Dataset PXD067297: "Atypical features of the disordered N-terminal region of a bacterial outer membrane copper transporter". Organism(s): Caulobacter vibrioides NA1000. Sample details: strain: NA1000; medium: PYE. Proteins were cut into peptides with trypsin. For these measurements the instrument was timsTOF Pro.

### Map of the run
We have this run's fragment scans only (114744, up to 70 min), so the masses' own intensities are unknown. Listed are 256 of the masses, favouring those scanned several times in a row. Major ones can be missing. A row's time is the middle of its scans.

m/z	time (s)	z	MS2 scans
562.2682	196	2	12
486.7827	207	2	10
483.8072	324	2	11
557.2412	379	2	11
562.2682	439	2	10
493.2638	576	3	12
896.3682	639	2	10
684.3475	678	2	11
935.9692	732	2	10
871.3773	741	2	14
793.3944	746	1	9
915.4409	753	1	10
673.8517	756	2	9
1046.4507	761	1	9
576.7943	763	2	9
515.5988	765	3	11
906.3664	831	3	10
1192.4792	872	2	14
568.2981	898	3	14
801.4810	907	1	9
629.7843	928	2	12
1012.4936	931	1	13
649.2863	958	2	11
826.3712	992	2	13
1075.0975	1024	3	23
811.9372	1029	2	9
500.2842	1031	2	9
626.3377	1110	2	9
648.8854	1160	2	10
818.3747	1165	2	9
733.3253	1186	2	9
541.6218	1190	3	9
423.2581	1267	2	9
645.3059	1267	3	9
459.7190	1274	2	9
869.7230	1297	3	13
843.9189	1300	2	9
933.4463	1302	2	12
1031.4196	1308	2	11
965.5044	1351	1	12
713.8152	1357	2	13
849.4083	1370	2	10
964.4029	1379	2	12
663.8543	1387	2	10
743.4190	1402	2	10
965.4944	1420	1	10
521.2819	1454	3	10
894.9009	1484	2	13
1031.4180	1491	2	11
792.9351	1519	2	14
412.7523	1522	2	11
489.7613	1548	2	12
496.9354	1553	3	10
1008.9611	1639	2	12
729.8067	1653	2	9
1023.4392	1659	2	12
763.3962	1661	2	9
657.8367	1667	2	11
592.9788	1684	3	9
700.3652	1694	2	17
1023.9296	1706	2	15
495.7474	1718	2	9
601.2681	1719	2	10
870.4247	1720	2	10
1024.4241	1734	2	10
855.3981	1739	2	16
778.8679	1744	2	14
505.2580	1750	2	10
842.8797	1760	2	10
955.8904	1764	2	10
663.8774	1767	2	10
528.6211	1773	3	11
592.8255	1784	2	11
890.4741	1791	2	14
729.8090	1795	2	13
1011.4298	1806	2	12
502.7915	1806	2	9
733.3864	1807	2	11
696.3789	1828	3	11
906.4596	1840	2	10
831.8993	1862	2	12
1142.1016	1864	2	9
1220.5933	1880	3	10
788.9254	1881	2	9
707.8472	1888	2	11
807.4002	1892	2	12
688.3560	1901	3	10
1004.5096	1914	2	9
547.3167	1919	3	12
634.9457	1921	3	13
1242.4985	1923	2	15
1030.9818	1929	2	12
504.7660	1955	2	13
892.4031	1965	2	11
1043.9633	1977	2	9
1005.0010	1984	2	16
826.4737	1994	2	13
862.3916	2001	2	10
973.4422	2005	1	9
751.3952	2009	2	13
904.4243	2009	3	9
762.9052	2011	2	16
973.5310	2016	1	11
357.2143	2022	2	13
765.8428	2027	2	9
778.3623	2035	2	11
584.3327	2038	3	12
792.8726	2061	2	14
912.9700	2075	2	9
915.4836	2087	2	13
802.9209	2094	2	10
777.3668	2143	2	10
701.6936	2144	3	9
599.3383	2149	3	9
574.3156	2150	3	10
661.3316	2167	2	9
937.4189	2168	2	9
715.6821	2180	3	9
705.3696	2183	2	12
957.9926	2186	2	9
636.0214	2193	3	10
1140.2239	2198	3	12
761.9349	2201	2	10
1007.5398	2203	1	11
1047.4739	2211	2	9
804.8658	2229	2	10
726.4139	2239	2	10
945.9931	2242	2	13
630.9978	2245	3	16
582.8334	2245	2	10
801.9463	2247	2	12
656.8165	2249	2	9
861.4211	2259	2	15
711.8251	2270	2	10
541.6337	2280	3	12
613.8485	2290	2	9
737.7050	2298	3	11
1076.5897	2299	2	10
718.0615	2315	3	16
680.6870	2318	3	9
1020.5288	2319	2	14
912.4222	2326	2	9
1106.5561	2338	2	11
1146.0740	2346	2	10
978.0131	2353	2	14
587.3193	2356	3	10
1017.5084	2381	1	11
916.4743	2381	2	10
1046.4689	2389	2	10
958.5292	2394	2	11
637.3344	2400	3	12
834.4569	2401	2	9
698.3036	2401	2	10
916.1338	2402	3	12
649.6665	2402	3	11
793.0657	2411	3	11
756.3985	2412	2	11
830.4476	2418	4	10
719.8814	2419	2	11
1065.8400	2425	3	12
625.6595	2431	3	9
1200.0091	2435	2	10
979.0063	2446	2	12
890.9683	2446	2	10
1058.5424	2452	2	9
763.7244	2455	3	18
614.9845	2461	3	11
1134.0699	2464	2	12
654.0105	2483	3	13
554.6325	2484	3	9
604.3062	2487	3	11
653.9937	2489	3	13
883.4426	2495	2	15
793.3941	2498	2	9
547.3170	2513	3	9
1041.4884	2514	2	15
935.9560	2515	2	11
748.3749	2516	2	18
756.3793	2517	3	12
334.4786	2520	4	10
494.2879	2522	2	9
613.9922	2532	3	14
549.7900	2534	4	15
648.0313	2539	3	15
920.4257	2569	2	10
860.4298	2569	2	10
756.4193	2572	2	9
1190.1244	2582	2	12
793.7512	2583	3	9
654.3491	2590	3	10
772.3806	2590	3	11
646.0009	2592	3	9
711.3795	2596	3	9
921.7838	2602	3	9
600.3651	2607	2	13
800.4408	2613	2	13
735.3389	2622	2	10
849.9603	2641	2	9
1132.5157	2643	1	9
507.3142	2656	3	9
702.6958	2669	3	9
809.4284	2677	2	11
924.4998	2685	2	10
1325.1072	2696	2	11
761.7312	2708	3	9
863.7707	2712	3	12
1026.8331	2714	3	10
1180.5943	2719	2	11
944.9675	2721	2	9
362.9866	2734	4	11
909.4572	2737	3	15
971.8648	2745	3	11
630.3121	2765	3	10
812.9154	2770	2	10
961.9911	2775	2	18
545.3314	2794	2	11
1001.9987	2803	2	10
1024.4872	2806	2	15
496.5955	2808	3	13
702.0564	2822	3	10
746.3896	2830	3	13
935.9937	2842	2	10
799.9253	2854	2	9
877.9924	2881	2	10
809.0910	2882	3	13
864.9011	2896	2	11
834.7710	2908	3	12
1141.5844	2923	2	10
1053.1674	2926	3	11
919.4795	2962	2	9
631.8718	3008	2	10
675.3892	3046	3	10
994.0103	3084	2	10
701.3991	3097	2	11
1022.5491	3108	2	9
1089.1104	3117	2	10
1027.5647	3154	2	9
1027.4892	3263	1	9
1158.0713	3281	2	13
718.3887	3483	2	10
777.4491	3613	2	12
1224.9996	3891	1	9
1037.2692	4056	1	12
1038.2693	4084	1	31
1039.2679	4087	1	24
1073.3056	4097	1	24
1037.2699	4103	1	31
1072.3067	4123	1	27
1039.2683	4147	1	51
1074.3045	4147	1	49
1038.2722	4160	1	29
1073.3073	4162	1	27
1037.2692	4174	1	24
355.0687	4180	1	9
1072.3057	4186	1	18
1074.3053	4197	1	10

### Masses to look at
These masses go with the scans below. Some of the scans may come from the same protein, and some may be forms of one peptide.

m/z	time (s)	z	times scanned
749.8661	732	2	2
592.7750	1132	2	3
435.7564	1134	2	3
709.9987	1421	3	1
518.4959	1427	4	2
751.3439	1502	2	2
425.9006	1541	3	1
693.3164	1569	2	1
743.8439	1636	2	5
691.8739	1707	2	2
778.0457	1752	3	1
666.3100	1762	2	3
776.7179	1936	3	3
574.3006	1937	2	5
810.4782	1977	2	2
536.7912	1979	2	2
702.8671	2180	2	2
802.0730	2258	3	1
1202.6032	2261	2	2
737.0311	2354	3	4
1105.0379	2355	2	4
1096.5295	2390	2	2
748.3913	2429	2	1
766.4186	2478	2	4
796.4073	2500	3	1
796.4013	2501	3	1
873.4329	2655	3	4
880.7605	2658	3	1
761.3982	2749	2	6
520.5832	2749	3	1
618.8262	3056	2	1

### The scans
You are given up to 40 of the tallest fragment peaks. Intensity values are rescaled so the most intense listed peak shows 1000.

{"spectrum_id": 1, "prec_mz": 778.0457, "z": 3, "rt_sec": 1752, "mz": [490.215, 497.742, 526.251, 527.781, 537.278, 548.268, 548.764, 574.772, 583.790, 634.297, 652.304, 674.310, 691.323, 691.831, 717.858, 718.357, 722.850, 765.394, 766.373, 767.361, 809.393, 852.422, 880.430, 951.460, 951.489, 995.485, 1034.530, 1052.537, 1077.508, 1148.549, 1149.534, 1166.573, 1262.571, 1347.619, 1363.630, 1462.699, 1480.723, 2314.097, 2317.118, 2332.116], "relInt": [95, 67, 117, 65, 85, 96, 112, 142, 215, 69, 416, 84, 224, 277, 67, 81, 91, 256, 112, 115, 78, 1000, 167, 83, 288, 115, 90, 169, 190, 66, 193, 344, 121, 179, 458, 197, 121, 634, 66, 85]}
Peak labels:
m/z 537.28: y4
m/z 652.30: y5
m/z 765.39: y6
m/z 852.42: y7
m/z 951.49: y8
m/z 1052.54: y9
m/z 809.39: b8
m/z 880.43: b9
m/z 497.74: b10 2+
m/z 548.27: b11 2+
m/z 1166.57: b12
m/z 583.79: b12 2+
m/z 691.32: b14 2+
m/z 1480.72: b15
m/z 634.30: y5-H2O
m/z 1034.53: y9-H2O
m/z 717.86: y13-H2O 2+
m/z 718.36: y13-NH3 2+
m/z 1077.51: b11-H2O
m/z 1148.55: b12-H2O
m/z 1149.53: b12-NH3
m/z 574.77: b12-H2O 2+
m/z 1262.57: b13-H2O
m/z 1363.63: b14-H2O
m/z 1462.70: b15-H2O
m/z 691.83: b14 2+ isotope
Possible sequences:
#1 AVHTGSQQANTANTVSLDAW(kyn)TR	85%
From: TonB-dependent receptor (CCNA_03023, A0A0H3CAJ6)

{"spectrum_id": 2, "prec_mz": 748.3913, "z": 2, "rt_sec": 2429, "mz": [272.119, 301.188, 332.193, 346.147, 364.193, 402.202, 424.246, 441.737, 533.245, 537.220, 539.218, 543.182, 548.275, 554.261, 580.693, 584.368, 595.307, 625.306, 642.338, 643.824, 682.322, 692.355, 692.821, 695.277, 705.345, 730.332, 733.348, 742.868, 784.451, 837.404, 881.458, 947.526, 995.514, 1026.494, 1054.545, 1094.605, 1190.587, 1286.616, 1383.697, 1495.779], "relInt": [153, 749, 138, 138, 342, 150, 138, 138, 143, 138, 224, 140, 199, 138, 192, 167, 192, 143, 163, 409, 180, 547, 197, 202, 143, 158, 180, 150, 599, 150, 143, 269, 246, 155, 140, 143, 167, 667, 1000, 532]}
Peak labels:
m/z 301.19: y3
m/z 584.37: y6
m/z 784.45: y8
m/z 947.53: y9
m/z 364.19: b3
m/z 1495.78: precursor
Possible sequences:
#1 SLYANYAEALVPGK	55%
From: TonB-dependent receptor (CCNA_03023, A0A0H3CAJ6), if the peptide is right

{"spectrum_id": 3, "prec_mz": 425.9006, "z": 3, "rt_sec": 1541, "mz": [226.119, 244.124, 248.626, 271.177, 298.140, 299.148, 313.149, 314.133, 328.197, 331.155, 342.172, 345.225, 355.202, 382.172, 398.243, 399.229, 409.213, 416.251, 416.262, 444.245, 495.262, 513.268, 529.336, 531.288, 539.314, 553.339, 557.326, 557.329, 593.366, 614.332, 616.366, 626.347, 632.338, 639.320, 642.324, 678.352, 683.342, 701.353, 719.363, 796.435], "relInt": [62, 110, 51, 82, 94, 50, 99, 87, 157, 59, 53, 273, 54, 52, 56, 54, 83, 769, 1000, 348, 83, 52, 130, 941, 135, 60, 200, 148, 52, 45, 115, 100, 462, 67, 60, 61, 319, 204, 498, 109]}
Peak labels:
m/z 345.23: y3
m/z 416.26: y4
m/z 531.29: y5
m/z 632.34: y6
m/z 719.36: y7
m/z 444.25: b4
m/z 557.33: b5
m/z 271.18: y2-NH3
m/z 328.20: y3-NH3
m/z 614.33: y6-H2O
m/z 701.35: y7-H2O
m/z 226.12: b2-H2O
m/z 313.15: b3-H2O
m/z 314.13: b3-NH3
m/z 539.31: b5-H2O
m/z 626.35: b6-H2O
m/z 416.25: a4
m/z 529.34: a5
Possible sequences:
#1 KDSILSTDAGLR	99%
From: TonB-dependent receptor (CCNA_03023, A0A0H3CAJ6)

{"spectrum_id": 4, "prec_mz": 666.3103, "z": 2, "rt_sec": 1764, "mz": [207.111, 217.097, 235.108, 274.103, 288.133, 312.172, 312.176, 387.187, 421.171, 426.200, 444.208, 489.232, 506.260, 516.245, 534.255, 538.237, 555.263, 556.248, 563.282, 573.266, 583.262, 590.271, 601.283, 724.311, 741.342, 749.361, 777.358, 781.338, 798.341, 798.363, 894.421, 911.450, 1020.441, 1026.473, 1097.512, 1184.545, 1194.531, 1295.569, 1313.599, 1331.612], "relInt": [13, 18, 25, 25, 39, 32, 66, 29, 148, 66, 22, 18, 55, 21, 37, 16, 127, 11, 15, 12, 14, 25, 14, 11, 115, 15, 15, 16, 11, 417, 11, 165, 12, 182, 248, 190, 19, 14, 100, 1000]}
Peak labels:
m/z 312.18: y2
m/z 555.26: y4
m/z 741.34: y5
m/z 798.36: y6
m/z 911.45: y7
m/z 1026.47: y8
m/z 1097.51: y9
m/z 1184.55: y10
m/z 235.11: b2
m/z 421.17: b4
m/z 534.26: b5
m/z 777.36: b7
m/z 1020.44: b9
m/z 538.24: y4-NH3
m/z 724.31: y5-NH3
m/z 781.34: y6-NH3
m/z 894.42: y7-NH3
m/z 217.10: b2-H2O
m/z 288.13: b3-H2O
m/z 516.25: b5-H2O
m/z 573.27: b6-H2O
m/z 207.11: a2
m/z 506.26: a5
m/z 749.36: a7
m/z 1331.61: precursor
m/z 274.10: SAD internal
m/z 387.19: SADL internal
Possible sequences:
#1 FSADLGWQDHR	99%
From: TonB-dependent receptor (CCNA_03023, A0A0H3CAJ6)

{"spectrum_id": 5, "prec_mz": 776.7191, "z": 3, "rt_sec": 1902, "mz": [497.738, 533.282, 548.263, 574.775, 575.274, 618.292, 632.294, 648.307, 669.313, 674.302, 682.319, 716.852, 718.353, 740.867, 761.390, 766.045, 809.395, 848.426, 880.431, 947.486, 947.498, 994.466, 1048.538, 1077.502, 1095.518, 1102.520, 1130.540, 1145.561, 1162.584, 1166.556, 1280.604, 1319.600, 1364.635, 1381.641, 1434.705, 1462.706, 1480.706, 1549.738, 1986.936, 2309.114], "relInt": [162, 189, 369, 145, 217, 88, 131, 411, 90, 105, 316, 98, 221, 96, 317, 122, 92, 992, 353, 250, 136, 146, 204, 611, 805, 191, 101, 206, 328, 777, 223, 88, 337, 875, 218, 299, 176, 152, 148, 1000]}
Relative to scan 1, this peptide measures about 3.98 Da lighter. Recurring here: scan 1's b8, b9, b10 2+, b11 2+, b12 and b15. Shifted by that mass: scan 1's y7 to 848.43, y8 to 947.50, y9 to 1048.54.
Peak labels:
m/z 533.28: y4
m/z 648.31: y5
m/z 761.39: y6
m/z 848.43: y7
m/z 947.50: y8
m/z 1048.54: y9
m/z 1162.58: y10
m/z 809.40: b8
m/z 880.43: b9
m/z 994.47: b10
m/z 497.74: b10 2+
m/z 1095.52: b11
m/z 548.26: b11 2+
m/z 1166.56: b12
m/z 1280.60: b13
m/z 1381.64: b14
m/z 1480.71: b15
m/z 740.87: b15 2+
m/z 1077.50: b21 2+
m/z 1145.56: y10-NH3
m/z 574.78: b12-H2O 2+
m/z 575.27: b12-NH3 2+
m/z 632.29: b13-NH3 2+
m/z 1364.64: b14-NH3
m/z 682.32: b14-H2O 2+
m/z 1462.71: b15-H2O
m/z 1549.74: b16-H2O
Possible sequences:
#1 AVHTGSQQANTANTVSLDAWTR	99%
From: TonB-dependent receptor (CCNA_03023, A0A0H3CAJ6)

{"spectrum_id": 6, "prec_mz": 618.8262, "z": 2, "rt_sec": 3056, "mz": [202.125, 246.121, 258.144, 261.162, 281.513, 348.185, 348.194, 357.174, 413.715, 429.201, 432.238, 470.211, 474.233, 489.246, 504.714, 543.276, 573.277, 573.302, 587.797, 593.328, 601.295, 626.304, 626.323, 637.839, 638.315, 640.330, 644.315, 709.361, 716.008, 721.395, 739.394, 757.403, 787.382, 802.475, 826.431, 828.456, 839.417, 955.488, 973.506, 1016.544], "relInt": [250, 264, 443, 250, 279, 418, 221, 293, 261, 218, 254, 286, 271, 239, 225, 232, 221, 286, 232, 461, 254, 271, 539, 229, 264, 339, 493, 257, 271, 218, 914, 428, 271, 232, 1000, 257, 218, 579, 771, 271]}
Peak labels:
m/z 593.33: y5
m/z 258.14: b3
m/z 543.28: b6
m/z 757.40: b8
m/z 739.39: b8-H2O
m/z 826.43: b9-H2O
m/z 973.51: b10-H2O
m/z 357.17: AVAD internal
Possible sequences:
#1 SVAVADTLSFLN	80%
From: TonB-dependent receptor (CCNA_03023, A0A0H3CAJ6), if the peptide is right

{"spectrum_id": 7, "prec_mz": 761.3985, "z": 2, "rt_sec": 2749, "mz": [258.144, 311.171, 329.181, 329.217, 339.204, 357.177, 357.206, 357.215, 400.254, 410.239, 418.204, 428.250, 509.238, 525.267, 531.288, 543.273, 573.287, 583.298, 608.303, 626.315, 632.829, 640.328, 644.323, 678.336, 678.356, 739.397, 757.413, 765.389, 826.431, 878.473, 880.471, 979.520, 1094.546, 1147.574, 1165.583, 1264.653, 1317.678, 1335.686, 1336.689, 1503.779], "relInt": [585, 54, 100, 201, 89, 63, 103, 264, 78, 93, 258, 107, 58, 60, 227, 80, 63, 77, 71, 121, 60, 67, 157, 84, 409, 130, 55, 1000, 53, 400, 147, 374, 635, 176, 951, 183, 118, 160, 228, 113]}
Peak labels:
m/z 418.20: y3
m/z 531.29: y4
m/z 678.36: y5
m/z 765.39: y6
m/z 878.47: y7
m/z 979.52: y8
m/z 1094.55: y9
m/z 1165.58: y10
m/z 583.30: y10 2+
m/z 1264.65: y11
m/z 632.83: y11 2+
m/z 1335.69: y12
m/z 258.14: b3
m/z 357.22: b4
m/z 428.25: b5
m/z 543.27: b6
m/z 644.32: b7
m/z 757.41: b8
m/z 1147.57: y10-H2O
m/z 1317.68: y12-H2O
m/z 339.20: b4-H2O
m/z 410.24: b5-H2O
m/z 525.27: b6-H2O
m/z 626.32: b7-H2O
m/z 739.40: b8-H2O
m/z 826.43: b9-H2O
m/z 329.22: a4
m/z 400.25: a5
m/z 357.18: LNE internal
m/z 1336.69: y12 isotope
Possible sequences:
#1 SVAVADTLSFLNER	99%
From: TonB-dependent receptor (CCNA_03023, A0A0H3CAJ6)

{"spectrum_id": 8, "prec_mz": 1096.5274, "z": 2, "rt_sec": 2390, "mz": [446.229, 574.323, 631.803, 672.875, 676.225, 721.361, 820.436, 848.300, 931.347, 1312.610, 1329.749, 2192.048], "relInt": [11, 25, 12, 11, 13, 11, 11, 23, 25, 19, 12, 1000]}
Peak labels:
m/z 446.23: y4
m/z 574.32: y5
m/z 672.88: y13 2+
m/z 676.23: b7
m/z 848.30: b9
m/z 931.35: b10-H2O
Possible sequences:
#1 N(-nh3)GAYDGDATTPALAAVFKPSDK	35%
From: TonB-dependent receptor (CCNA_03023, A0A0H3CAJ6), if the peptide is right

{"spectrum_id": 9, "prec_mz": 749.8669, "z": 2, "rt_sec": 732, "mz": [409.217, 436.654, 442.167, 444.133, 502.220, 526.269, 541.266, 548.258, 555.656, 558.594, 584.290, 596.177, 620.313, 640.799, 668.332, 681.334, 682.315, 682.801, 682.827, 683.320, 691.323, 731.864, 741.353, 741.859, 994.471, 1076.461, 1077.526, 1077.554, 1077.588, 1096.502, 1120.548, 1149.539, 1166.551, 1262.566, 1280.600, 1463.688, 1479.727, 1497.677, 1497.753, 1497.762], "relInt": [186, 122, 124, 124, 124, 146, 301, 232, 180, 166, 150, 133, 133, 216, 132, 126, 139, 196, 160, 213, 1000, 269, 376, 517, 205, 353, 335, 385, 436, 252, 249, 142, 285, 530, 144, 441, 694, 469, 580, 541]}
Compared with scan 5, this peptide measures about 829.42 Da lighter. Shared peaks include scan 5's b10, b11 2+, b12 and b13.
Peak labels:
m/z 409.22: b4
m/z 681.33: b7
m/z 994.47: b10
m/z 548.26: b11 2+
m/z 1166.55: b12
m/z 1280.60: b13
m/z 640.80: b13 2+
m/z 691.32: b14 2+
m/z 1149.54: b12-NH3
m/z 1262.57: b13-H2O
m/z 682.32: b14-H2O 2+
m/z 682.80: b14-NH3 2+
m/z 741.35: precursor-NH3 2+
m/z 741.86: precursor-NH3 2+ isotope
Possible sequences:
#1 AVHTGSQQANTANTV	99%
From: TonB-dependent receptor (CCNA_03023, A0A0H3CAJ6)

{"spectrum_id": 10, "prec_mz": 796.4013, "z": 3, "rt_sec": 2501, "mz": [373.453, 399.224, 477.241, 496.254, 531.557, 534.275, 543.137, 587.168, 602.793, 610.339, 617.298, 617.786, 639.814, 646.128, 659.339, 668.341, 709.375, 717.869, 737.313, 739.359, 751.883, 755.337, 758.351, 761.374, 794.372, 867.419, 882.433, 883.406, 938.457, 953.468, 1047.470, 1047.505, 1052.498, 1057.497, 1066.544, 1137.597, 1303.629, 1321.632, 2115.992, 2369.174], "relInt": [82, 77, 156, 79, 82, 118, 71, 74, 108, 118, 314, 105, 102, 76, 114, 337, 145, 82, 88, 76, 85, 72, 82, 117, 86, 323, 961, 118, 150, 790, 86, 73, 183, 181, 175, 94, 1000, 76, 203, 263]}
Peak labels:
m/z 496.25: y4
m/z 882.43: y8
m/z 953.47: y9
m/z 477.24: y9 2+
m/z 1066.54: y10
m/z 1137.60: y11
m/z 668.34: y13 2+
m/z 867.42: b8
m/z 938.46: b9
m/z 1052.50: b10
m/z 1321.63: b13
m/z 717.87: b14 2+
m/z 659.34: y13-H2O 2+
m/z 751.88: y15-H2O 2+
m/z 737.31: b7-NH3
m/z 617.30: b12-NH3 2+
m/z 1303.63: b13-H2O
Possible sequences:
#1 (pyro)-QGKEDNVLANPTALADGTLSAYR	90%
From: TonB-dependent receptor (CCNA_03023, A0A0H3CAJ6) (or a close relative)

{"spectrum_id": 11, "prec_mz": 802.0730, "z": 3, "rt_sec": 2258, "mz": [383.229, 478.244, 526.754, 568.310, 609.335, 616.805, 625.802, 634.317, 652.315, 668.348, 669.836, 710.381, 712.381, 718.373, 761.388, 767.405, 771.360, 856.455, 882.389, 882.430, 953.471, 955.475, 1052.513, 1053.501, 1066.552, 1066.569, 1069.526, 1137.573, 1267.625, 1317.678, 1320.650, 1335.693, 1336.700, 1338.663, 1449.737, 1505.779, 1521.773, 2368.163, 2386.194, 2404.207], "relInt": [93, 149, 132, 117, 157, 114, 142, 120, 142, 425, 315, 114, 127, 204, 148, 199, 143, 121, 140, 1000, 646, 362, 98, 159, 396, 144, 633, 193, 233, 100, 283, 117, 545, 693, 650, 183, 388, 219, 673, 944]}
Against scan 10, this peptide measures about 17.02 Da heavier. Shared peaks include that scan's y8, y9, y10 and y13 2+. Shifted by that mass: scan 10's b9 to 955.48, b10 to 1069.53, b13 to 1338.66.
Peak labels:
m/z 609.34: y5
m/z 710.38: y6
m/z 767.41: y7
m/z 882.43: y8
m/z 953.47: y9
m/z 1066.55: y10
m/z 1335.69: y13
m/z 668.35: y13 2+
m/z 1449.74: y14
m/z 771.36: b7
m/z 955.48: b9
m/z 478.24: b9 2+
m/z 1069.53: b10
m/z 1267.63: b12
m/z 634.32: b12 2+
m/z 1338.66: b13
m/z 669.84: b13 2+
m/z 1317.68: y13-H2O
m/z 526.75: b10-NH3 2+
m/z 625.80: b12-NH3 2+
m/z 1320.65: b13-H2O
m/z 2404.21: precursor
m/z 383.23: PTAL internal
Possible sequences:
#1 QGKEDNVLANPTALADGTLSAYR	90%
From: TonB-dependent receptor (CCNA_03023, A0A0H3CAJ6) (or a close relative)

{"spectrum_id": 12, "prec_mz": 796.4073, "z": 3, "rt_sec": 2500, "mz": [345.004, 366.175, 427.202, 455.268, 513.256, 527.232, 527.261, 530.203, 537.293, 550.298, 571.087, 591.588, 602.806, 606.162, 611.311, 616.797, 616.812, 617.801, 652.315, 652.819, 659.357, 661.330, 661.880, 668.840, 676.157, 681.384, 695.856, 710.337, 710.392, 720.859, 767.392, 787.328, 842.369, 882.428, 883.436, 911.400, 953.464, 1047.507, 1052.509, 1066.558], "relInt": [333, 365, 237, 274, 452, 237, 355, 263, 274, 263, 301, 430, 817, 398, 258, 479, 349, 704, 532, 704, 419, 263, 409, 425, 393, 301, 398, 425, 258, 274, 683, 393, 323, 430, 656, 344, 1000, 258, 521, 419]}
The same precursor as scan 10 and at about the same time. Shared peaks include that scan's b10, y8, y9 and y10.
Peak labels:
m/z 710.39: y6
m/z 767.39: y7
m/z 882.43: y8
m/z 953.46: y9
m/z 1066.56: y10
m/z 1052.51: b10
m/z 661.33: b13 2+
m/z 611.31: y12-NH3 2+
m/z 659.36: y13-H2O 2+
m/z 616.80: b12-H2O 2+
m/z 652.32: b13-H2O 2+
m/z 652.82: b13-NH3 2+
Possible sequences:
#1 (pyro)-QGKEDNVLANPTALADGTLSAYR	90%
From: TonB-dependent receptor (CCNA_03023, A0A0H3CAJ6) (or a close relative)

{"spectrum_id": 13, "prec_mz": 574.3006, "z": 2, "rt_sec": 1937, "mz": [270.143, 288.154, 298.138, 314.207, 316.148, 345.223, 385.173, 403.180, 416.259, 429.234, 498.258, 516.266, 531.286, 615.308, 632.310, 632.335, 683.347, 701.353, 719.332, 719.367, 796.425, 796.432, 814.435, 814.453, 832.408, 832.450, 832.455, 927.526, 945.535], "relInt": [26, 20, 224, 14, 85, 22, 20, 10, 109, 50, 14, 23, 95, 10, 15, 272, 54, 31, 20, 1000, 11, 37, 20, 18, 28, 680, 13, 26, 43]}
Against scan 3, the neutral mass is about 128.09 Da lighter. Recurring here: scan 3's y3, y4, y5, y6 and y7. Moved by the same mass: that scan's b4 to 316.15 (b3 here), b5 to 429.23 (b4 here).
Peak labels:
m/z 345.22: y3
m/z 416.26: y4
m/z 531.29: y5
m/z 632.34: y6
m/z 719.37: y7
m/z 832.45: y8
m/z 945.54: y9
m/z 316.15: b3
m/z 429.23: b4
m/z 516.27: b5
m/z 615.31: y6-NH3
m/z 701.35: y7-H2O
m/z 814.44: y8-H2O
m/z 927.53: y9-H2O
m/z 298.14: b3-H2O
m/z 498.26: b5-H2O
m/z 288.15: a3
m/z 314.21: SIL internal
Possible sequences:
#1 DSILSTDAGLR	99%
From: TonB-dependent receptor (CCNA_03023, A0A0H3CAJ6)

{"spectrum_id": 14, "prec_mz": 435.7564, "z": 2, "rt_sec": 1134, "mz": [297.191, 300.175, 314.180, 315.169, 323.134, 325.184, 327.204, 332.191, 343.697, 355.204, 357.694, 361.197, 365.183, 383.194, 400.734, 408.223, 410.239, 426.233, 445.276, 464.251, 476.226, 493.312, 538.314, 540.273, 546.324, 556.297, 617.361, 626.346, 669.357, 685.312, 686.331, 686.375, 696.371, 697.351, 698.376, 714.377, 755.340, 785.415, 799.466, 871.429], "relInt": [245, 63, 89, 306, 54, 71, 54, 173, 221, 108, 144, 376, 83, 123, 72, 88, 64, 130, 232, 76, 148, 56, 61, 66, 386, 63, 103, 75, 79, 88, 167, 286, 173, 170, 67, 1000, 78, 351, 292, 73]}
Peak labels:
m/z 332.19: y3
m/z 445.28: y4
m/z 546.32: y5
m/z 617.36: y6
m/z 686.38: y7
m/z 343.70: y7 2+
m/z 799.47: y8
m/z 325.18: b4
m/z 426.23: b5
m/z 314.18: y3-H2O
m/z 315.17: y3-NH3
m/z 300.18: y6-H2O 2+
m/z 669.36: y7-NH3
m/z 408.22: b5-H2O
m/z 297.19: a4
Possible sequences:
#1 ALS(-h2o)ATLQGK	90%
From: TonB-dependent receptor (CCNA_03023, A0A0H3CAJ6)

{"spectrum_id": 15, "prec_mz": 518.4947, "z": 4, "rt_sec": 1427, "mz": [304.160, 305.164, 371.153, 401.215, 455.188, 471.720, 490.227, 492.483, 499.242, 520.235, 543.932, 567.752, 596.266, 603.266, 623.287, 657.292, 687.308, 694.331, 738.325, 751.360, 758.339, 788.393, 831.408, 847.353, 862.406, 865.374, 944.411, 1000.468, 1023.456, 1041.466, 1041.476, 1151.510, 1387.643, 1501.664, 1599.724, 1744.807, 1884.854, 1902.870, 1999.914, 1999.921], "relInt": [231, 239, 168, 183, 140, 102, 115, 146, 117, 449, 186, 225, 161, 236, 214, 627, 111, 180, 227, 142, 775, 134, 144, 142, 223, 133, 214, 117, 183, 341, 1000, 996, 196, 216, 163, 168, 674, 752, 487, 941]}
Peak labels:
m/z 304.16: y2
m/z 520.24: y4
m/z 657.29: y5
m/z 758.34: y6
m/z 944.41: y7
m/z 1041.48: y8
m/z 1387.64: y11
m/z 694.33: y11 2+
m/z 1501.66: y12
m/z 543.93: y13 3+
m/z 1744.81: y14
m/z 1902.87: y16
m/z 1999.92: y17
m/z 1000.47: y17 2+
m/z 831.41: b8
m/z 1023.46: y8-H2O
m/z 1151.51: y9-H2O
m/z 1884.85: y16-H2O
m/z 371.15: PSAD internal
m/z 455.19: THTD internal
Possible sequences:
#1 APSADKNFAQPWTHTDER	99%
From: TonB-dependent receptor (CCNA_03023, A0A0H3CAJ6)

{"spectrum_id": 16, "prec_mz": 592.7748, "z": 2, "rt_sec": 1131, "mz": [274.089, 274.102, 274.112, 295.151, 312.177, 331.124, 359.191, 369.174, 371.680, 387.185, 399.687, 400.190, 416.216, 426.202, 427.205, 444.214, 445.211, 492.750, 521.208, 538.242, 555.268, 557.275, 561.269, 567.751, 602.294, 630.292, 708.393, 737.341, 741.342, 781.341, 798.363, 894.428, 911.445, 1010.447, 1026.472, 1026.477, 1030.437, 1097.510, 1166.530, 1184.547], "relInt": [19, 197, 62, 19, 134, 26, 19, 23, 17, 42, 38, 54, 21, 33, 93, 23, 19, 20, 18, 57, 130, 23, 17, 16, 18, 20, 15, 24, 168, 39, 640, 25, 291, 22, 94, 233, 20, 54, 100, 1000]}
Compared with scan 4, this peptide measures about 147.07 Da lighter. Recurring here: that scan's y2, y4, y5, y6, y7, y8 and y9. Shifted by that mass: that scan's b4 to 274.10 (b3 here), b5 to 387.19 (b4 here), b7 to 630.29 (b6 here).
Peak labels:
m/z 312.18: y2
m/z 427.21: y3
m/z 555.27: y4
m/z 741.34: y5
m/z 798.36: y6
m/z 399.69: y6 2+
m/z 911.45: y7
m/z 1026.48: y8
m/z 1097.51: y9
m/z 274.10: b3
m/z 387.19: b4
m/z 444.21: b5
m/z 630.29: b6
m/z 1010.45: b9
m/z 295.15: y2-NH3
m/z 538.24: y4-NH3
m/z 781.34: y6-NH3
m/z 894.43: y7-NH3
m/z 369.17: b4-H2O
m/z 426.20: b5-H2O
m/z 359.19: a4
m/z 416.22: a5
m/z 602.29: a6
m/z 1184.55: precursor
Possible sequences:
#1 SADLGWQDHR	99%
From: TonB-dependent receptor (CCNA_03023, A0A0H3CAJ6)

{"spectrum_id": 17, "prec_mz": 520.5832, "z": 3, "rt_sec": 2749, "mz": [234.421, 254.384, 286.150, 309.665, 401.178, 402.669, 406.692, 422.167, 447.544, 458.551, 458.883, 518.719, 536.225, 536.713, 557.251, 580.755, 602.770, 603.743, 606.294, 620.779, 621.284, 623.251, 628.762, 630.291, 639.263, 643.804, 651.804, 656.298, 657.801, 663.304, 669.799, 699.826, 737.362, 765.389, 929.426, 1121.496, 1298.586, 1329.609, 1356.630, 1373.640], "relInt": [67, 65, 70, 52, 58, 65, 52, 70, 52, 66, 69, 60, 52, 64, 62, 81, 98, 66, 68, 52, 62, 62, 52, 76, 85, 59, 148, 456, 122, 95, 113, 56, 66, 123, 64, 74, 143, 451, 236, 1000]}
Peak labels:
m/z 765.39: y6
m/z 651.80: y11 2+
m/z 1373.64: y12
m/z 458.55: y12 3+
m/z 286.15: y2-H2O
m/z 401.18: y3-NH3
m/z 1356.63: y12-NH3
m/z 458.88: y12 3+ isotope
Possible sequences:
#1 SVAVADTLSFLNER with a calcium ion in place of two protons (+37.947 Da); the site is not settled	40%
From: TonB-dependent receptor (CCNA_03023, A0A0H3CAJ6), if the peptide is right

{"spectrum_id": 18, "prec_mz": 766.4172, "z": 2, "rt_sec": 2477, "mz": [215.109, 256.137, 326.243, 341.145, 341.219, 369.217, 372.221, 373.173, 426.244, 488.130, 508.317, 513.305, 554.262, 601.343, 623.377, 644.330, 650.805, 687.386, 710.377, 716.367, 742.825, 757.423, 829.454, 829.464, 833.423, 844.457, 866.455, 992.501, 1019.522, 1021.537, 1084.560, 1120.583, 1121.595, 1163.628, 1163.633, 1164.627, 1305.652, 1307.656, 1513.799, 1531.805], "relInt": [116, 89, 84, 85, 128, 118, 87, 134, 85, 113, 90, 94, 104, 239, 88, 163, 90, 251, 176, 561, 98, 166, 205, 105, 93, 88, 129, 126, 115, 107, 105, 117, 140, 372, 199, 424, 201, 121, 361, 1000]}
Peak labels:
m/z 601.34: y5
m/z 716.37: y6
m/z 829.45: y7
m/z 1019.52: y8
m/z 1120.58: y9
m/z 1305.65: y12
m/z 341.22: b4
m/z 513.31: b6
m/z 644.33: y12-H2O 2+
m/z 757.42: precursor-H2O 2+
m/z 1121.60: y9 isotope
Possible sequences:
#1 LLGGATW(kyn)LDAQINR	90%
From: TonB-dependent receptor (CCNA_03023, A0A0H3CAJ6)

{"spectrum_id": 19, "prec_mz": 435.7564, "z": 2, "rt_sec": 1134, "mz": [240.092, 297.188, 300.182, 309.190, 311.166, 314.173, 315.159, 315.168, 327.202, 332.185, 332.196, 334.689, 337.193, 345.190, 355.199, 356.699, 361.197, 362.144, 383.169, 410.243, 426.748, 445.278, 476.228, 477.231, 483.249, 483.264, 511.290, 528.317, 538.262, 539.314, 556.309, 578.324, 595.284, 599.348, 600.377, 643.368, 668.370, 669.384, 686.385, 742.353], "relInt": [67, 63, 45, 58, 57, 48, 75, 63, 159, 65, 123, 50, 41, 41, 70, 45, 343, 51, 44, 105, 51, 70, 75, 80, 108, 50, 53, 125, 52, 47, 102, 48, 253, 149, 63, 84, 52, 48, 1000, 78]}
Same precursor as scan 14 and at about the same time. A modification may sit on another residue here, which would move the fragments between the two sites. Recurring here: that scan's y3, y4 and y7.
Peak labels:
m/z 332.20: y3
m/z 445.28: y4
m/z 528.32: y5
m/z 599.35: y6
m/z 300.18: y6 2+
m/z 686.39: y7
m/z 539.31: b6
m/z 315.17: y3-NH3
m/z 511.29: y5-NH3
m/z 668.37: y7-H2O
m/z 334.69: y7-H2O 2+
m/z 426.75: precursor-H2O 2+
m/z 355.20: LSAT(-h2o) internal
Possible sequences:
#1 ALSAT(-h2o)LQGK	90%
From: TonB-dependent receptor (CCNA_03023, A0A0H3CAJ6)

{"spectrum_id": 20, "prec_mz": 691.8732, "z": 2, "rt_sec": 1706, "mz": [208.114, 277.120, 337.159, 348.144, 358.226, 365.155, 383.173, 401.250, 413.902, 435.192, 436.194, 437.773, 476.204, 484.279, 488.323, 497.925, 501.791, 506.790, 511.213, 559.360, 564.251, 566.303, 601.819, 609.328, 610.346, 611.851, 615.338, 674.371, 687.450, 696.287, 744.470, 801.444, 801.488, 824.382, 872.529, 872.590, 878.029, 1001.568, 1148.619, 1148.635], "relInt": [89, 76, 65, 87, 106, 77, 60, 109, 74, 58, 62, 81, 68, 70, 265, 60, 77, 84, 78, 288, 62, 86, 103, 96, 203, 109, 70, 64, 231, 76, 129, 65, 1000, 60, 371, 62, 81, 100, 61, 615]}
Peak labels:
m/z 488.32: y4
m/z 559.36: y5
m/z 687.45: y6
m/z 744.47: y7
m/z 801.49: y8
m/z 401.25: y8 2+
m/z 872.53: y9
m/z 1001.57: y10
m/z 1148.64: y11
m/z 610.35: y12 2+
m/z 511.21: b4
m/z 696.29: b7
m/z 824.38: b8
m/z 566.30: y11-NH3 2+
m/z 601.82: y12-NH3 2+
m/z 564.25: b5-H2O
Possible sequences:
#1 YAFEAGGKAVTLR	99%
From: TonB-dependent receptor (CCNA_03023, A0A0H3CAJ6)

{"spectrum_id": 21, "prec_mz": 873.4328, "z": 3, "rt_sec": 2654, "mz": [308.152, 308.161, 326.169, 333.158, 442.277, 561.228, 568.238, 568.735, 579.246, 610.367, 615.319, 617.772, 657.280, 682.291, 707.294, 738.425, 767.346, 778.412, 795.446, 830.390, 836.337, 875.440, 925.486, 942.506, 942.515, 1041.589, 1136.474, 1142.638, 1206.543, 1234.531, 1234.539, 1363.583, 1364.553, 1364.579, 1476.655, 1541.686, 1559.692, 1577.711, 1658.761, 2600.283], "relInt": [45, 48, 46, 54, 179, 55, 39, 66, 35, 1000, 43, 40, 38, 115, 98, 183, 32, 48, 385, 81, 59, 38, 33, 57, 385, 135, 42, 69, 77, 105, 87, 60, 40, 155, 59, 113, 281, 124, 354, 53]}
Peak labels:
m/z 442.28: y4
m/z 610.37: y6
m/z 738.43: y7
m/z 795.45: y8
m/z 942.52: y9
m/z 1041.59: y10
m/z 1142.64: y11
m/z 579.25: b6
m/z 707.29: b7
m/z 836.34: b8
m/z 1234.53: b12
m/z 1363.58: b13
m/z 1476.66: b14
m/z 1577.71: b15
m/z 778.41: y8-NH3
m/z 925.49: y9-NH3
m/z 561.23: b6-H2O
m/z 1559.69: b15-H2O
m/z 1658.76: b16-H2O
m/z 308.16: a3
m/z 1206.54: a12
m/z 333.16: FGQ internal
Possible sequences:
#1 YTAGGEQENQGVELTVFGQPAPGLR	99%
From: TonB-dependent receptor (CCNA_03023, A0A0H3CAJ6)

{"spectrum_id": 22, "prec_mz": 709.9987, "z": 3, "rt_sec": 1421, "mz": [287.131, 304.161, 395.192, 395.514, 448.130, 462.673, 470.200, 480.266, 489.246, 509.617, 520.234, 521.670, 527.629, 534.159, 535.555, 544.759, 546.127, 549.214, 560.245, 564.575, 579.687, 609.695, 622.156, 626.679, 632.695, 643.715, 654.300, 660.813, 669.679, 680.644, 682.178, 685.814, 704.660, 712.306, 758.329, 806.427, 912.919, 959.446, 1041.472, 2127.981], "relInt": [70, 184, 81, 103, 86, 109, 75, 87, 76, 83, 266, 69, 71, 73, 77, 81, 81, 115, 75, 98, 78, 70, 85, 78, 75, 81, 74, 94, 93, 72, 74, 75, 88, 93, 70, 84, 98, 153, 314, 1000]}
Peak labels:
m/z 304.16: y2
m/z 520.23: y4
m/z 758.33: y6
m/z 1041.47: y8
m/z 959.45: b9
m/z 912.92: b16 2+
m/z 287.13: y2-NH3
m/z 685.81: y11-NH3 2+
m/z 2127.98: precursor
Possible sequences:
#1 APSADK(cam)NFAQPWTHTDER	30%
#2 (cam)-APSADKNFAQPWTHTDER	10%
The fragments leave the site open.
From: TonB-dependent receptor (CCNA_03023, A0A0H3CAJ6), if the peptide is right

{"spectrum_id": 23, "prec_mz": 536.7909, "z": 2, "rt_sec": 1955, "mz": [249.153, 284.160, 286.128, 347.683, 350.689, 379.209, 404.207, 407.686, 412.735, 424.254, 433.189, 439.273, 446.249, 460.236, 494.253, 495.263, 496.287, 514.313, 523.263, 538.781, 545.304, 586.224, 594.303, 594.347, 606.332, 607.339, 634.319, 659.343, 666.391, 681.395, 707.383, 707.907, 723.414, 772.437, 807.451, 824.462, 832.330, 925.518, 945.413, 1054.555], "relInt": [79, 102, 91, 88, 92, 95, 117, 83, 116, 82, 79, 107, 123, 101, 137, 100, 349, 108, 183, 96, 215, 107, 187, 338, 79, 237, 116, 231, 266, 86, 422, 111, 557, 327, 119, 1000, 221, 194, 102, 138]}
Peak labels:
m/z 496.29: y5
m/z 666.39: y7
m/z 723.41: y8
m/z 824.46: y9
m/z 412.74: y9 2+
m/z 925.52: y10
m/z 634.32: b7
m/z 379.21: GHAL internal
Possible sequences:
#1 FTTGAVGHALV	99%
From: TonB-dependent receptor (CCNA_03023, A0A0H3CAJ6)

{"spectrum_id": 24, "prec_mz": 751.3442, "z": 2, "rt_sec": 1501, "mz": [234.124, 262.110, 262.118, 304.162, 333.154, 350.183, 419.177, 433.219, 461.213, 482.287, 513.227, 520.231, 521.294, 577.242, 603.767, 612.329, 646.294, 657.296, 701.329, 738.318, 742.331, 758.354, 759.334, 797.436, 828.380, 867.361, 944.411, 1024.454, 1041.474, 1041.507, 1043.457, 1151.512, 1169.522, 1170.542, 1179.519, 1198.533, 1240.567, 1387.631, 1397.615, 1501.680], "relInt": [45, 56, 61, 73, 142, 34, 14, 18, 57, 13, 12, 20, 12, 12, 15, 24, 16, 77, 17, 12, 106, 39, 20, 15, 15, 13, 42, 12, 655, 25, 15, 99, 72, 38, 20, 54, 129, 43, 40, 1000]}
Relative to scan 15, this peptide measures about 569.28 Da lighter. Shared peaks include scan 15's y2, y4, y5, y6, y7, y8 and y11.
Peak labels:
m/z 304.16: y2
m/z 520.23: y4
m/z 657.30: y5
m/z 758.35: y6
m/z 944.41: y7
m/z 1041.47: y8
m/z 1169.52: y9
m/z 1240.57: y10
m/z 1387.63: y11
m/z 262.12: b2
m/z 333.15: b3
m/z 461.21: b4
m/z 1198.53: b10
m/z 1024.45: y8-NH3
m/z 1151.51: y9-H2O
m/z 828.38: b7-NH3
m/z 234.12: a2
m/z 433.22: a4
m/z 742.33: precursor-H2O 2+
m/z 1501.68: precursor
m/z 738.32: PWTHTD internal
Possible sequences:
#1 NFAQPWTHTDER	99%
From: TonB-dependent receptor (CCNA_03023, A0A0H3CAJ6)

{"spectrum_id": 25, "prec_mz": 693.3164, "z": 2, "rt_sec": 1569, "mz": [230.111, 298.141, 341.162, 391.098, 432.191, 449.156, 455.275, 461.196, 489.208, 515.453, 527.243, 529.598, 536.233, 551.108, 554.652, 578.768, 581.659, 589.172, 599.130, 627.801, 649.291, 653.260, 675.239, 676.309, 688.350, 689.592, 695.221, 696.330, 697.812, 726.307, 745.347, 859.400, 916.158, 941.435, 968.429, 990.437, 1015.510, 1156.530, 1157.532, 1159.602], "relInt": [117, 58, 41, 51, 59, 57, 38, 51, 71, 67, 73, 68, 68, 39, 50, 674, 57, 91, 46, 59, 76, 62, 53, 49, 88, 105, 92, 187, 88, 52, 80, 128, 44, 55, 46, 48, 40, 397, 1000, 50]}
Peak labels:
m/z 696.33: y6
m/z 859.40: y7
m/z 1156.53: y10
m/z 578.77: y10 2+
m/z 230.11: b2
m/z 527.24: b5
m/z 298.14: PAE internal
Possible sequences:
#1 TQPAEYFEASSR	55%
From: TonB-dependent receptor (CCNA_03023, A0A0H3CAJ6), if the peptide is right

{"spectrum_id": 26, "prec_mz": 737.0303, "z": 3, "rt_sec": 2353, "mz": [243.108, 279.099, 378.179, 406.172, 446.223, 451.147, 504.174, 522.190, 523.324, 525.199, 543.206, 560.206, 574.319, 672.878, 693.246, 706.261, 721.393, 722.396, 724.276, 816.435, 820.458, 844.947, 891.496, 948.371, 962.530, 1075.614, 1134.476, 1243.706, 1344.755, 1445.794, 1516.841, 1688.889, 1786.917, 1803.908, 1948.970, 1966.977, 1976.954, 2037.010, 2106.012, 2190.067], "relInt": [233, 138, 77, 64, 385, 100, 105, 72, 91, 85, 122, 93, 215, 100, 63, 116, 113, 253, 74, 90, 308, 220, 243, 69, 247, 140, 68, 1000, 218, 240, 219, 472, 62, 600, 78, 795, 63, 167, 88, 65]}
Peak labels:
m/z 446.22: y4
m/z 574.32: y5
m/z 721.39: y6
m/z 820.46: y7
m/z 891.50: y8
m/z 962.53: y9
m/z 1075.61: y10
m/z 1243.71: y12
m/z 1344.76: y13
m/z 672.88: y13 2+
m/z 1445.79: y14
m/z 1516.84: y15
m/z 816.44: y16 2+
m/z 1688.89: y17
m/z 844.95: y17 2+
m/z 1803.91: y18
m/z 1966.98: y19
m/z 243.11: b3
m/z 406.17: b4
m/z 693.25: b7
m/z 1134.48: b12
m/z 1948.97: y19-H2O
m/z 504.17: b5-NH3
m/z 560.21: b6-H2O
m/z 948.37: b10-H2O
m/z 378.18: a4
m/z 279.10: YD internal
m/z 451.15: YDGD internal
m/z 523.32: PALAAV internal
Possible sequences:
#1 NGAYDGDATTPALAAVFKPSDK	99%
From: TonB-dependent receptor (CCNA_03023, A0A0H3CAJ6)

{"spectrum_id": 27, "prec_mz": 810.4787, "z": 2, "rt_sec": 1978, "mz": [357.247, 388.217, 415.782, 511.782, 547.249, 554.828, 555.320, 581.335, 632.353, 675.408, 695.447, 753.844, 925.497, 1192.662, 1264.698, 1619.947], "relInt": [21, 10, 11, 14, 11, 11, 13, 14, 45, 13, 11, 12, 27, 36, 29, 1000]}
Peak labels:
m/z 357.25: y3
m/z 695.45: y7
m/z 925.50: b9
m/z 511.78: b10 2+
m/z 1192.66: b12
m/z 632.35: b13 2+
m/z 1619.95: precursor
Possible sequences:
#1 IEGARPTVTPLGAIPK	90%
From: TonB-dependent receptor (CCNA_03023, A0A0H3CAJ6)

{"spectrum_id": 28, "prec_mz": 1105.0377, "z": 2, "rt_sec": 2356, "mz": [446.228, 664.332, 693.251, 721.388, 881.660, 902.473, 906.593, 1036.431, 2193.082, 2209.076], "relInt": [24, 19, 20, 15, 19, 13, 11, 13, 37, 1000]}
The same neutral mass as scan 26, in a different charge state and at about the same time. Shared peaks include scan 26's b7, y4 and y6.
Peak labels:
m/z 446.23: y4
m/z 721.39: y6
m/z 902.47: y18 2+
m/z 693.25: b7
m/z 2209.08: precursor
Possible sequences:
#1 NGAYDGDATTPALAAVFKPSDK	60%
From: TonB-dependent receptor (CCNA_03023, A0A0H3CAJ6), if the peptide is right

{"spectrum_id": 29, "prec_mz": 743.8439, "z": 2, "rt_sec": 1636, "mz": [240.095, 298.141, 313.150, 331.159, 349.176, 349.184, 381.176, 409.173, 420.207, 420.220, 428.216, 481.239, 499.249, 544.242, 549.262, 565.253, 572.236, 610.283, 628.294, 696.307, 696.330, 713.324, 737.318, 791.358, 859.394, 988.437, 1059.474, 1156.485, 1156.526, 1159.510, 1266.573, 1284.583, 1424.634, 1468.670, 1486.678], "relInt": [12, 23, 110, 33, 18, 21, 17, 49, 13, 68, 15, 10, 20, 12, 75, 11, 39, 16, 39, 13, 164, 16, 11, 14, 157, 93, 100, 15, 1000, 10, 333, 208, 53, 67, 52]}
Peak labels:
m/z 349.18: y3
m/z 420.22: y4
m/z 549.26: y5
m/z 696.33: y6
m/z 859.39: y7
m/z 988.44: y8
m/z 1059.47: y9
m/z 1156.53: y10
m/z 1284.58: y11
m/z 331.16: b3
m/z 428.22: b4
m/z 499.25: b5
m/z 628.29: b6
m/z 791.36: b7
m/z 1266.57: y11-H2O
m/z 313.15: b3-H2O
m/z 481.24: b5-H2O
m/z 610.28: b6-H2O
m/z 1486.68: precursor
m/z 298.14: PAE internal
m/z 737.32: PAEYFE internal
Possible sequences:
#1 TTQPAEYFEASSR	99%
From: TonB-dependent receptor (CCNA_03023, A0A0H3CAJ6)

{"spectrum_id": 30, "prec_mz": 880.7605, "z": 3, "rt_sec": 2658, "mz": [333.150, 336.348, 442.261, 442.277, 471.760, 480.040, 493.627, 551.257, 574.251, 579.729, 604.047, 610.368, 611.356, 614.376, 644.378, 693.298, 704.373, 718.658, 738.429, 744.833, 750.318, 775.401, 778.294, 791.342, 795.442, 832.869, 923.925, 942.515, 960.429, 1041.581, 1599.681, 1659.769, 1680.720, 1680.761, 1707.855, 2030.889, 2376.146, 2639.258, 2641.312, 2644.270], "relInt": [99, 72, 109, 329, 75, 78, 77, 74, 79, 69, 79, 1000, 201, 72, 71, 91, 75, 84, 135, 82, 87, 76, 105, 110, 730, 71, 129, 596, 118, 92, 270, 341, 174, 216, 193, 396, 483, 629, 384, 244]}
Peak labels:
m/z 442.28: y4
m/z 610.37: y6
m/z 738.43: y7
m/z 795.44: y8
m/z 942.52: y9
m/z 471.76: y9 2+
m/z 1041.58: y10
m/z 2376.15: y23
m/z 1599.68: b15
m/z 2030.89: b19
m/z 1680.76: b16-H2O
Possible sequences:
#1 YTAGGEQENQGVELTVFGQPAPGLR with a sodium ion in place of a proton (+21.982 Da) (unlocalised)	40%
From: TonB-dependent receptor (CCNA_03023, A0A0H3CAJ6), if the peptide is right

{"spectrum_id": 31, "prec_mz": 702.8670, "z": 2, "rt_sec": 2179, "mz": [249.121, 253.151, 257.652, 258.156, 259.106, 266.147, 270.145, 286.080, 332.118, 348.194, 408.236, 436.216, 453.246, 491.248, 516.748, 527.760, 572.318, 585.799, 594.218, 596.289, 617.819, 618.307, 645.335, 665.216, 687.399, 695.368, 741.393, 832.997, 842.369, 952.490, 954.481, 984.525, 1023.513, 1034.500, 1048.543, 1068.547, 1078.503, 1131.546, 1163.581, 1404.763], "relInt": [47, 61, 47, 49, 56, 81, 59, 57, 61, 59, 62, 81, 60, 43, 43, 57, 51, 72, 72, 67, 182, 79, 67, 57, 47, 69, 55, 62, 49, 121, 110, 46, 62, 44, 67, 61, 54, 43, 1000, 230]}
Peak labels:
m/z 348.19: y4
m/z 741.39: y7
m/z 952.49: y9
m/z 1163.58: y11
m/z 617.82: y12 2+
m/z 453.25: b5
m/z 436.22: b5-NH3
Possible sequences:
#1 VAAPNPNFFVGGSK	90%
From: TonB-dependent receptor (CCNA_03023, A0A0H3CAJ6)

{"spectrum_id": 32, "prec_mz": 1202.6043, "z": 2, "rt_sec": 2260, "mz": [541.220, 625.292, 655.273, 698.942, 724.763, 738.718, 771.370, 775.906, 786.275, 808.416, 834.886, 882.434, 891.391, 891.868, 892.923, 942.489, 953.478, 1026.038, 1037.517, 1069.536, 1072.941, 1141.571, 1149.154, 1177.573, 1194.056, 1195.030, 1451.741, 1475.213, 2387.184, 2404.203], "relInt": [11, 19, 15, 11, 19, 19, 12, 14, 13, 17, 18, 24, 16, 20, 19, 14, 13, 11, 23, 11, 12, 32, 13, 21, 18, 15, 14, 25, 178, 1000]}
Same neutral mass as scan 11, at another charge and at about the same time. Recurring here: that scan's b7, b10, y8 and y9.
Peak labels:
m/z 882.43: y8
m/z 953.48: y9
m/z 771.37: b7
m/z 1069.54: b10
m/z 1037.52: y20-NH3 2+
m/z 655.27: b6-NH3
Possible sequences:
#1 QGKEDNVLANPTALADGTLSAYR	60%
From: TonB-dependent receptor (CCNA_03023, A0A0H3CAJ6) (or a close relative), if the peptide is right

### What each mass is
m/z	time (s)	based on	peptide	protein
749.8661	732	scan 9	AVHTGSQQANTANTV	TonB-dependent receptor (A0A0H3CAJ6)
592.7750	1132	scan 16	SADLGWQDHR	TonB-dependent receptor (A0A0H3CAJ6)
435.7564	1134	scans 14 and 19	ALS(-h2o)ATLQGK	TonB-dependent receptor (A0A0H3CAJ6)
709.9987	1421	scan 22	APSADK(cam)NFAQPWTHTDER (only a guess)	TonB-dependent receptor (A0A0H3CAJ6), if the peptide is right
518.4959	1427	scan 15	APSADKNFAQPWTHTDER	TonB-dependent receptor (A0A0H3CAJ6)
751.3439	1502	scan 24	NFAQPWTHTDER	TonB-dependent receptor (A0A0H3CAJ6)
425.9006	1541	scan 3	KDSILSTDAGLR	TonB-dependent receptor (A0A0H3CAJ6)
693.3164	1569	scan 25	TQPAEYFEASSR (uncertain)	TonB-dependent receptor (A0A0H3CAJ6), if the peptide is right
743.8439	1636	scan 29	TTQPAEYFEASSR	TonB-dependent receptor (A0A0H3CAJ6)
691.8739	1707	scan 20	YAFEAGGKAVTLR	TonB-dependent receptor (A0A0H3CAJ6)
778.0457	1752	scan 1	AVHTGSQQANTANTVSLDAW(kyn)TR	TonB-dependent receptor (A0A0H3CAJ6)
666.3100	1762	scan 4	FSADLGWQDHR	TonB-dependent receptor (A0A0H3CAJ6)
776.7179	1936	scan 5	AVHTGSQQANTANTVSLDAWTR	TonB-dependent receptor (A0A0H3CAJ6)
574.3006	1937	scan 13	DSILSTDAGLR	TonB-dependent receptor (A0A0H3CAJ6)
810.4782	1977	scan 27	IEGARPTVTPLGAIPK	TonB-dependent receptor (A0A0H3CAJ6)
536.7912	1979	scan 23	FTTGAVGHALV	TonB-dependent receptor (A0A0H3CAJ6)
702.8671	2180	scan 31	VAAPNPNFFVGGSK	TonB-dependent receptor (A0A0H3CAJ6)
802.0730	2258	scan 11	QGKEDNVLANPTALADGTLSAYR	TonB-dependent receptor (A0A0H3CAJ6) (or a close relative)
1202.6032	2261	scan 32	QGKEDNVLANPTALADGTLSAYR (uncertain)	TonB-dependent receptor (A0A0H3CAJ6) (or a close relative), if the peptide is right
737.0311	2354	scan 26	NGAYDGDATTPALAAVFKPSDK	TonB-dependent receptor (A0A0H3CAJ6)
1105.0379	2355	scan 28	NGAYDGDATTPALAAVFKPSDK (uncertain)	TonB-dependent receptor (A0A0H3CAJ6), if the peptide is right
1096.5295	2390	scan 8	N(-nh3)GAYDGDATTPALAAVFKPSDK (only a guess)	TonB-dependent receptor (A0A0H3CAJ6), if the peptide is right
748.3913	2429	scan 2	SLYANYAEALVPGK (uncertain)	TonB-dependent receptor (A0A0H3CAJ6), if the peptide is right
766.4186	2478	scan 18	LLGGATW(kyn)LDAQINR	TonB-dependent receptor (A0A0H3CAJ6)
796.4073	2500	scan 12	(pyro)-QGKEDNVLANPTALADGTLSAYR	TonB-dependent receptor (A0A0H3CAJ6) (or a close relative)
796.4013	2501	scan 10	(pyro)-QGKEDNVLANPTALADGTLSAYR	TonB-dependent receptor (A0A0H3CAJ6) (or a close relative)
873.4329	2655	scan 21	YTAGGEQENQGVELTVFGQPAPGLR	TonB-dependent receptor (A0A0H3CAJ6)
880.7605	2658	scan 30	YTAGGEQENQGVELTVFGQPAPGLR with a sodium ion in place of a proton (+21.982 Da) (unlocalised) (only a guess)	TonB-dependent receptor (A0A0H3CAJ6), if the peptide is right
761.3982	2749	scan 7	SVAVADTLSFLNER	TonB-dependent receptor (A0A0H3CAJ6)
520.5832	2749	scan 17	SVAVADTLSFLNER + a calcium ion in place of two protons (+37.947 Da) (site open) (only a guess)	TonB-dependent receptor (A0A0H3CAJ6), if the peptide is right
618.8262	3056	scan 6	SVAVADTLSFLN (uncertain)	TonB-dependent receptor (A0A0H3CAJ6), if the peptide is right

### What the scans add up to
- Scans 1, 3, 4, 5, 7, 9, 10, 11, 12, 13, 14, 15, 16, 18, 19, 20, 21, 23, 24, 26, 27, 29 and 31: 19 peptides of TonB-dependent receptor (CCNA_03023, A0A0H3CAJ6). These scans cover residues 250-294, 320-342, 348-359, 362-372, 404-417, 430-443, 468-489, 550-562, 564-611, 641-662 and 669-681 of its 721 residues. 1 of the peptides could also come from a close relative. Scans 2, 6, 8, 17, 22, 25, 28, 30 and 32 may belong here too.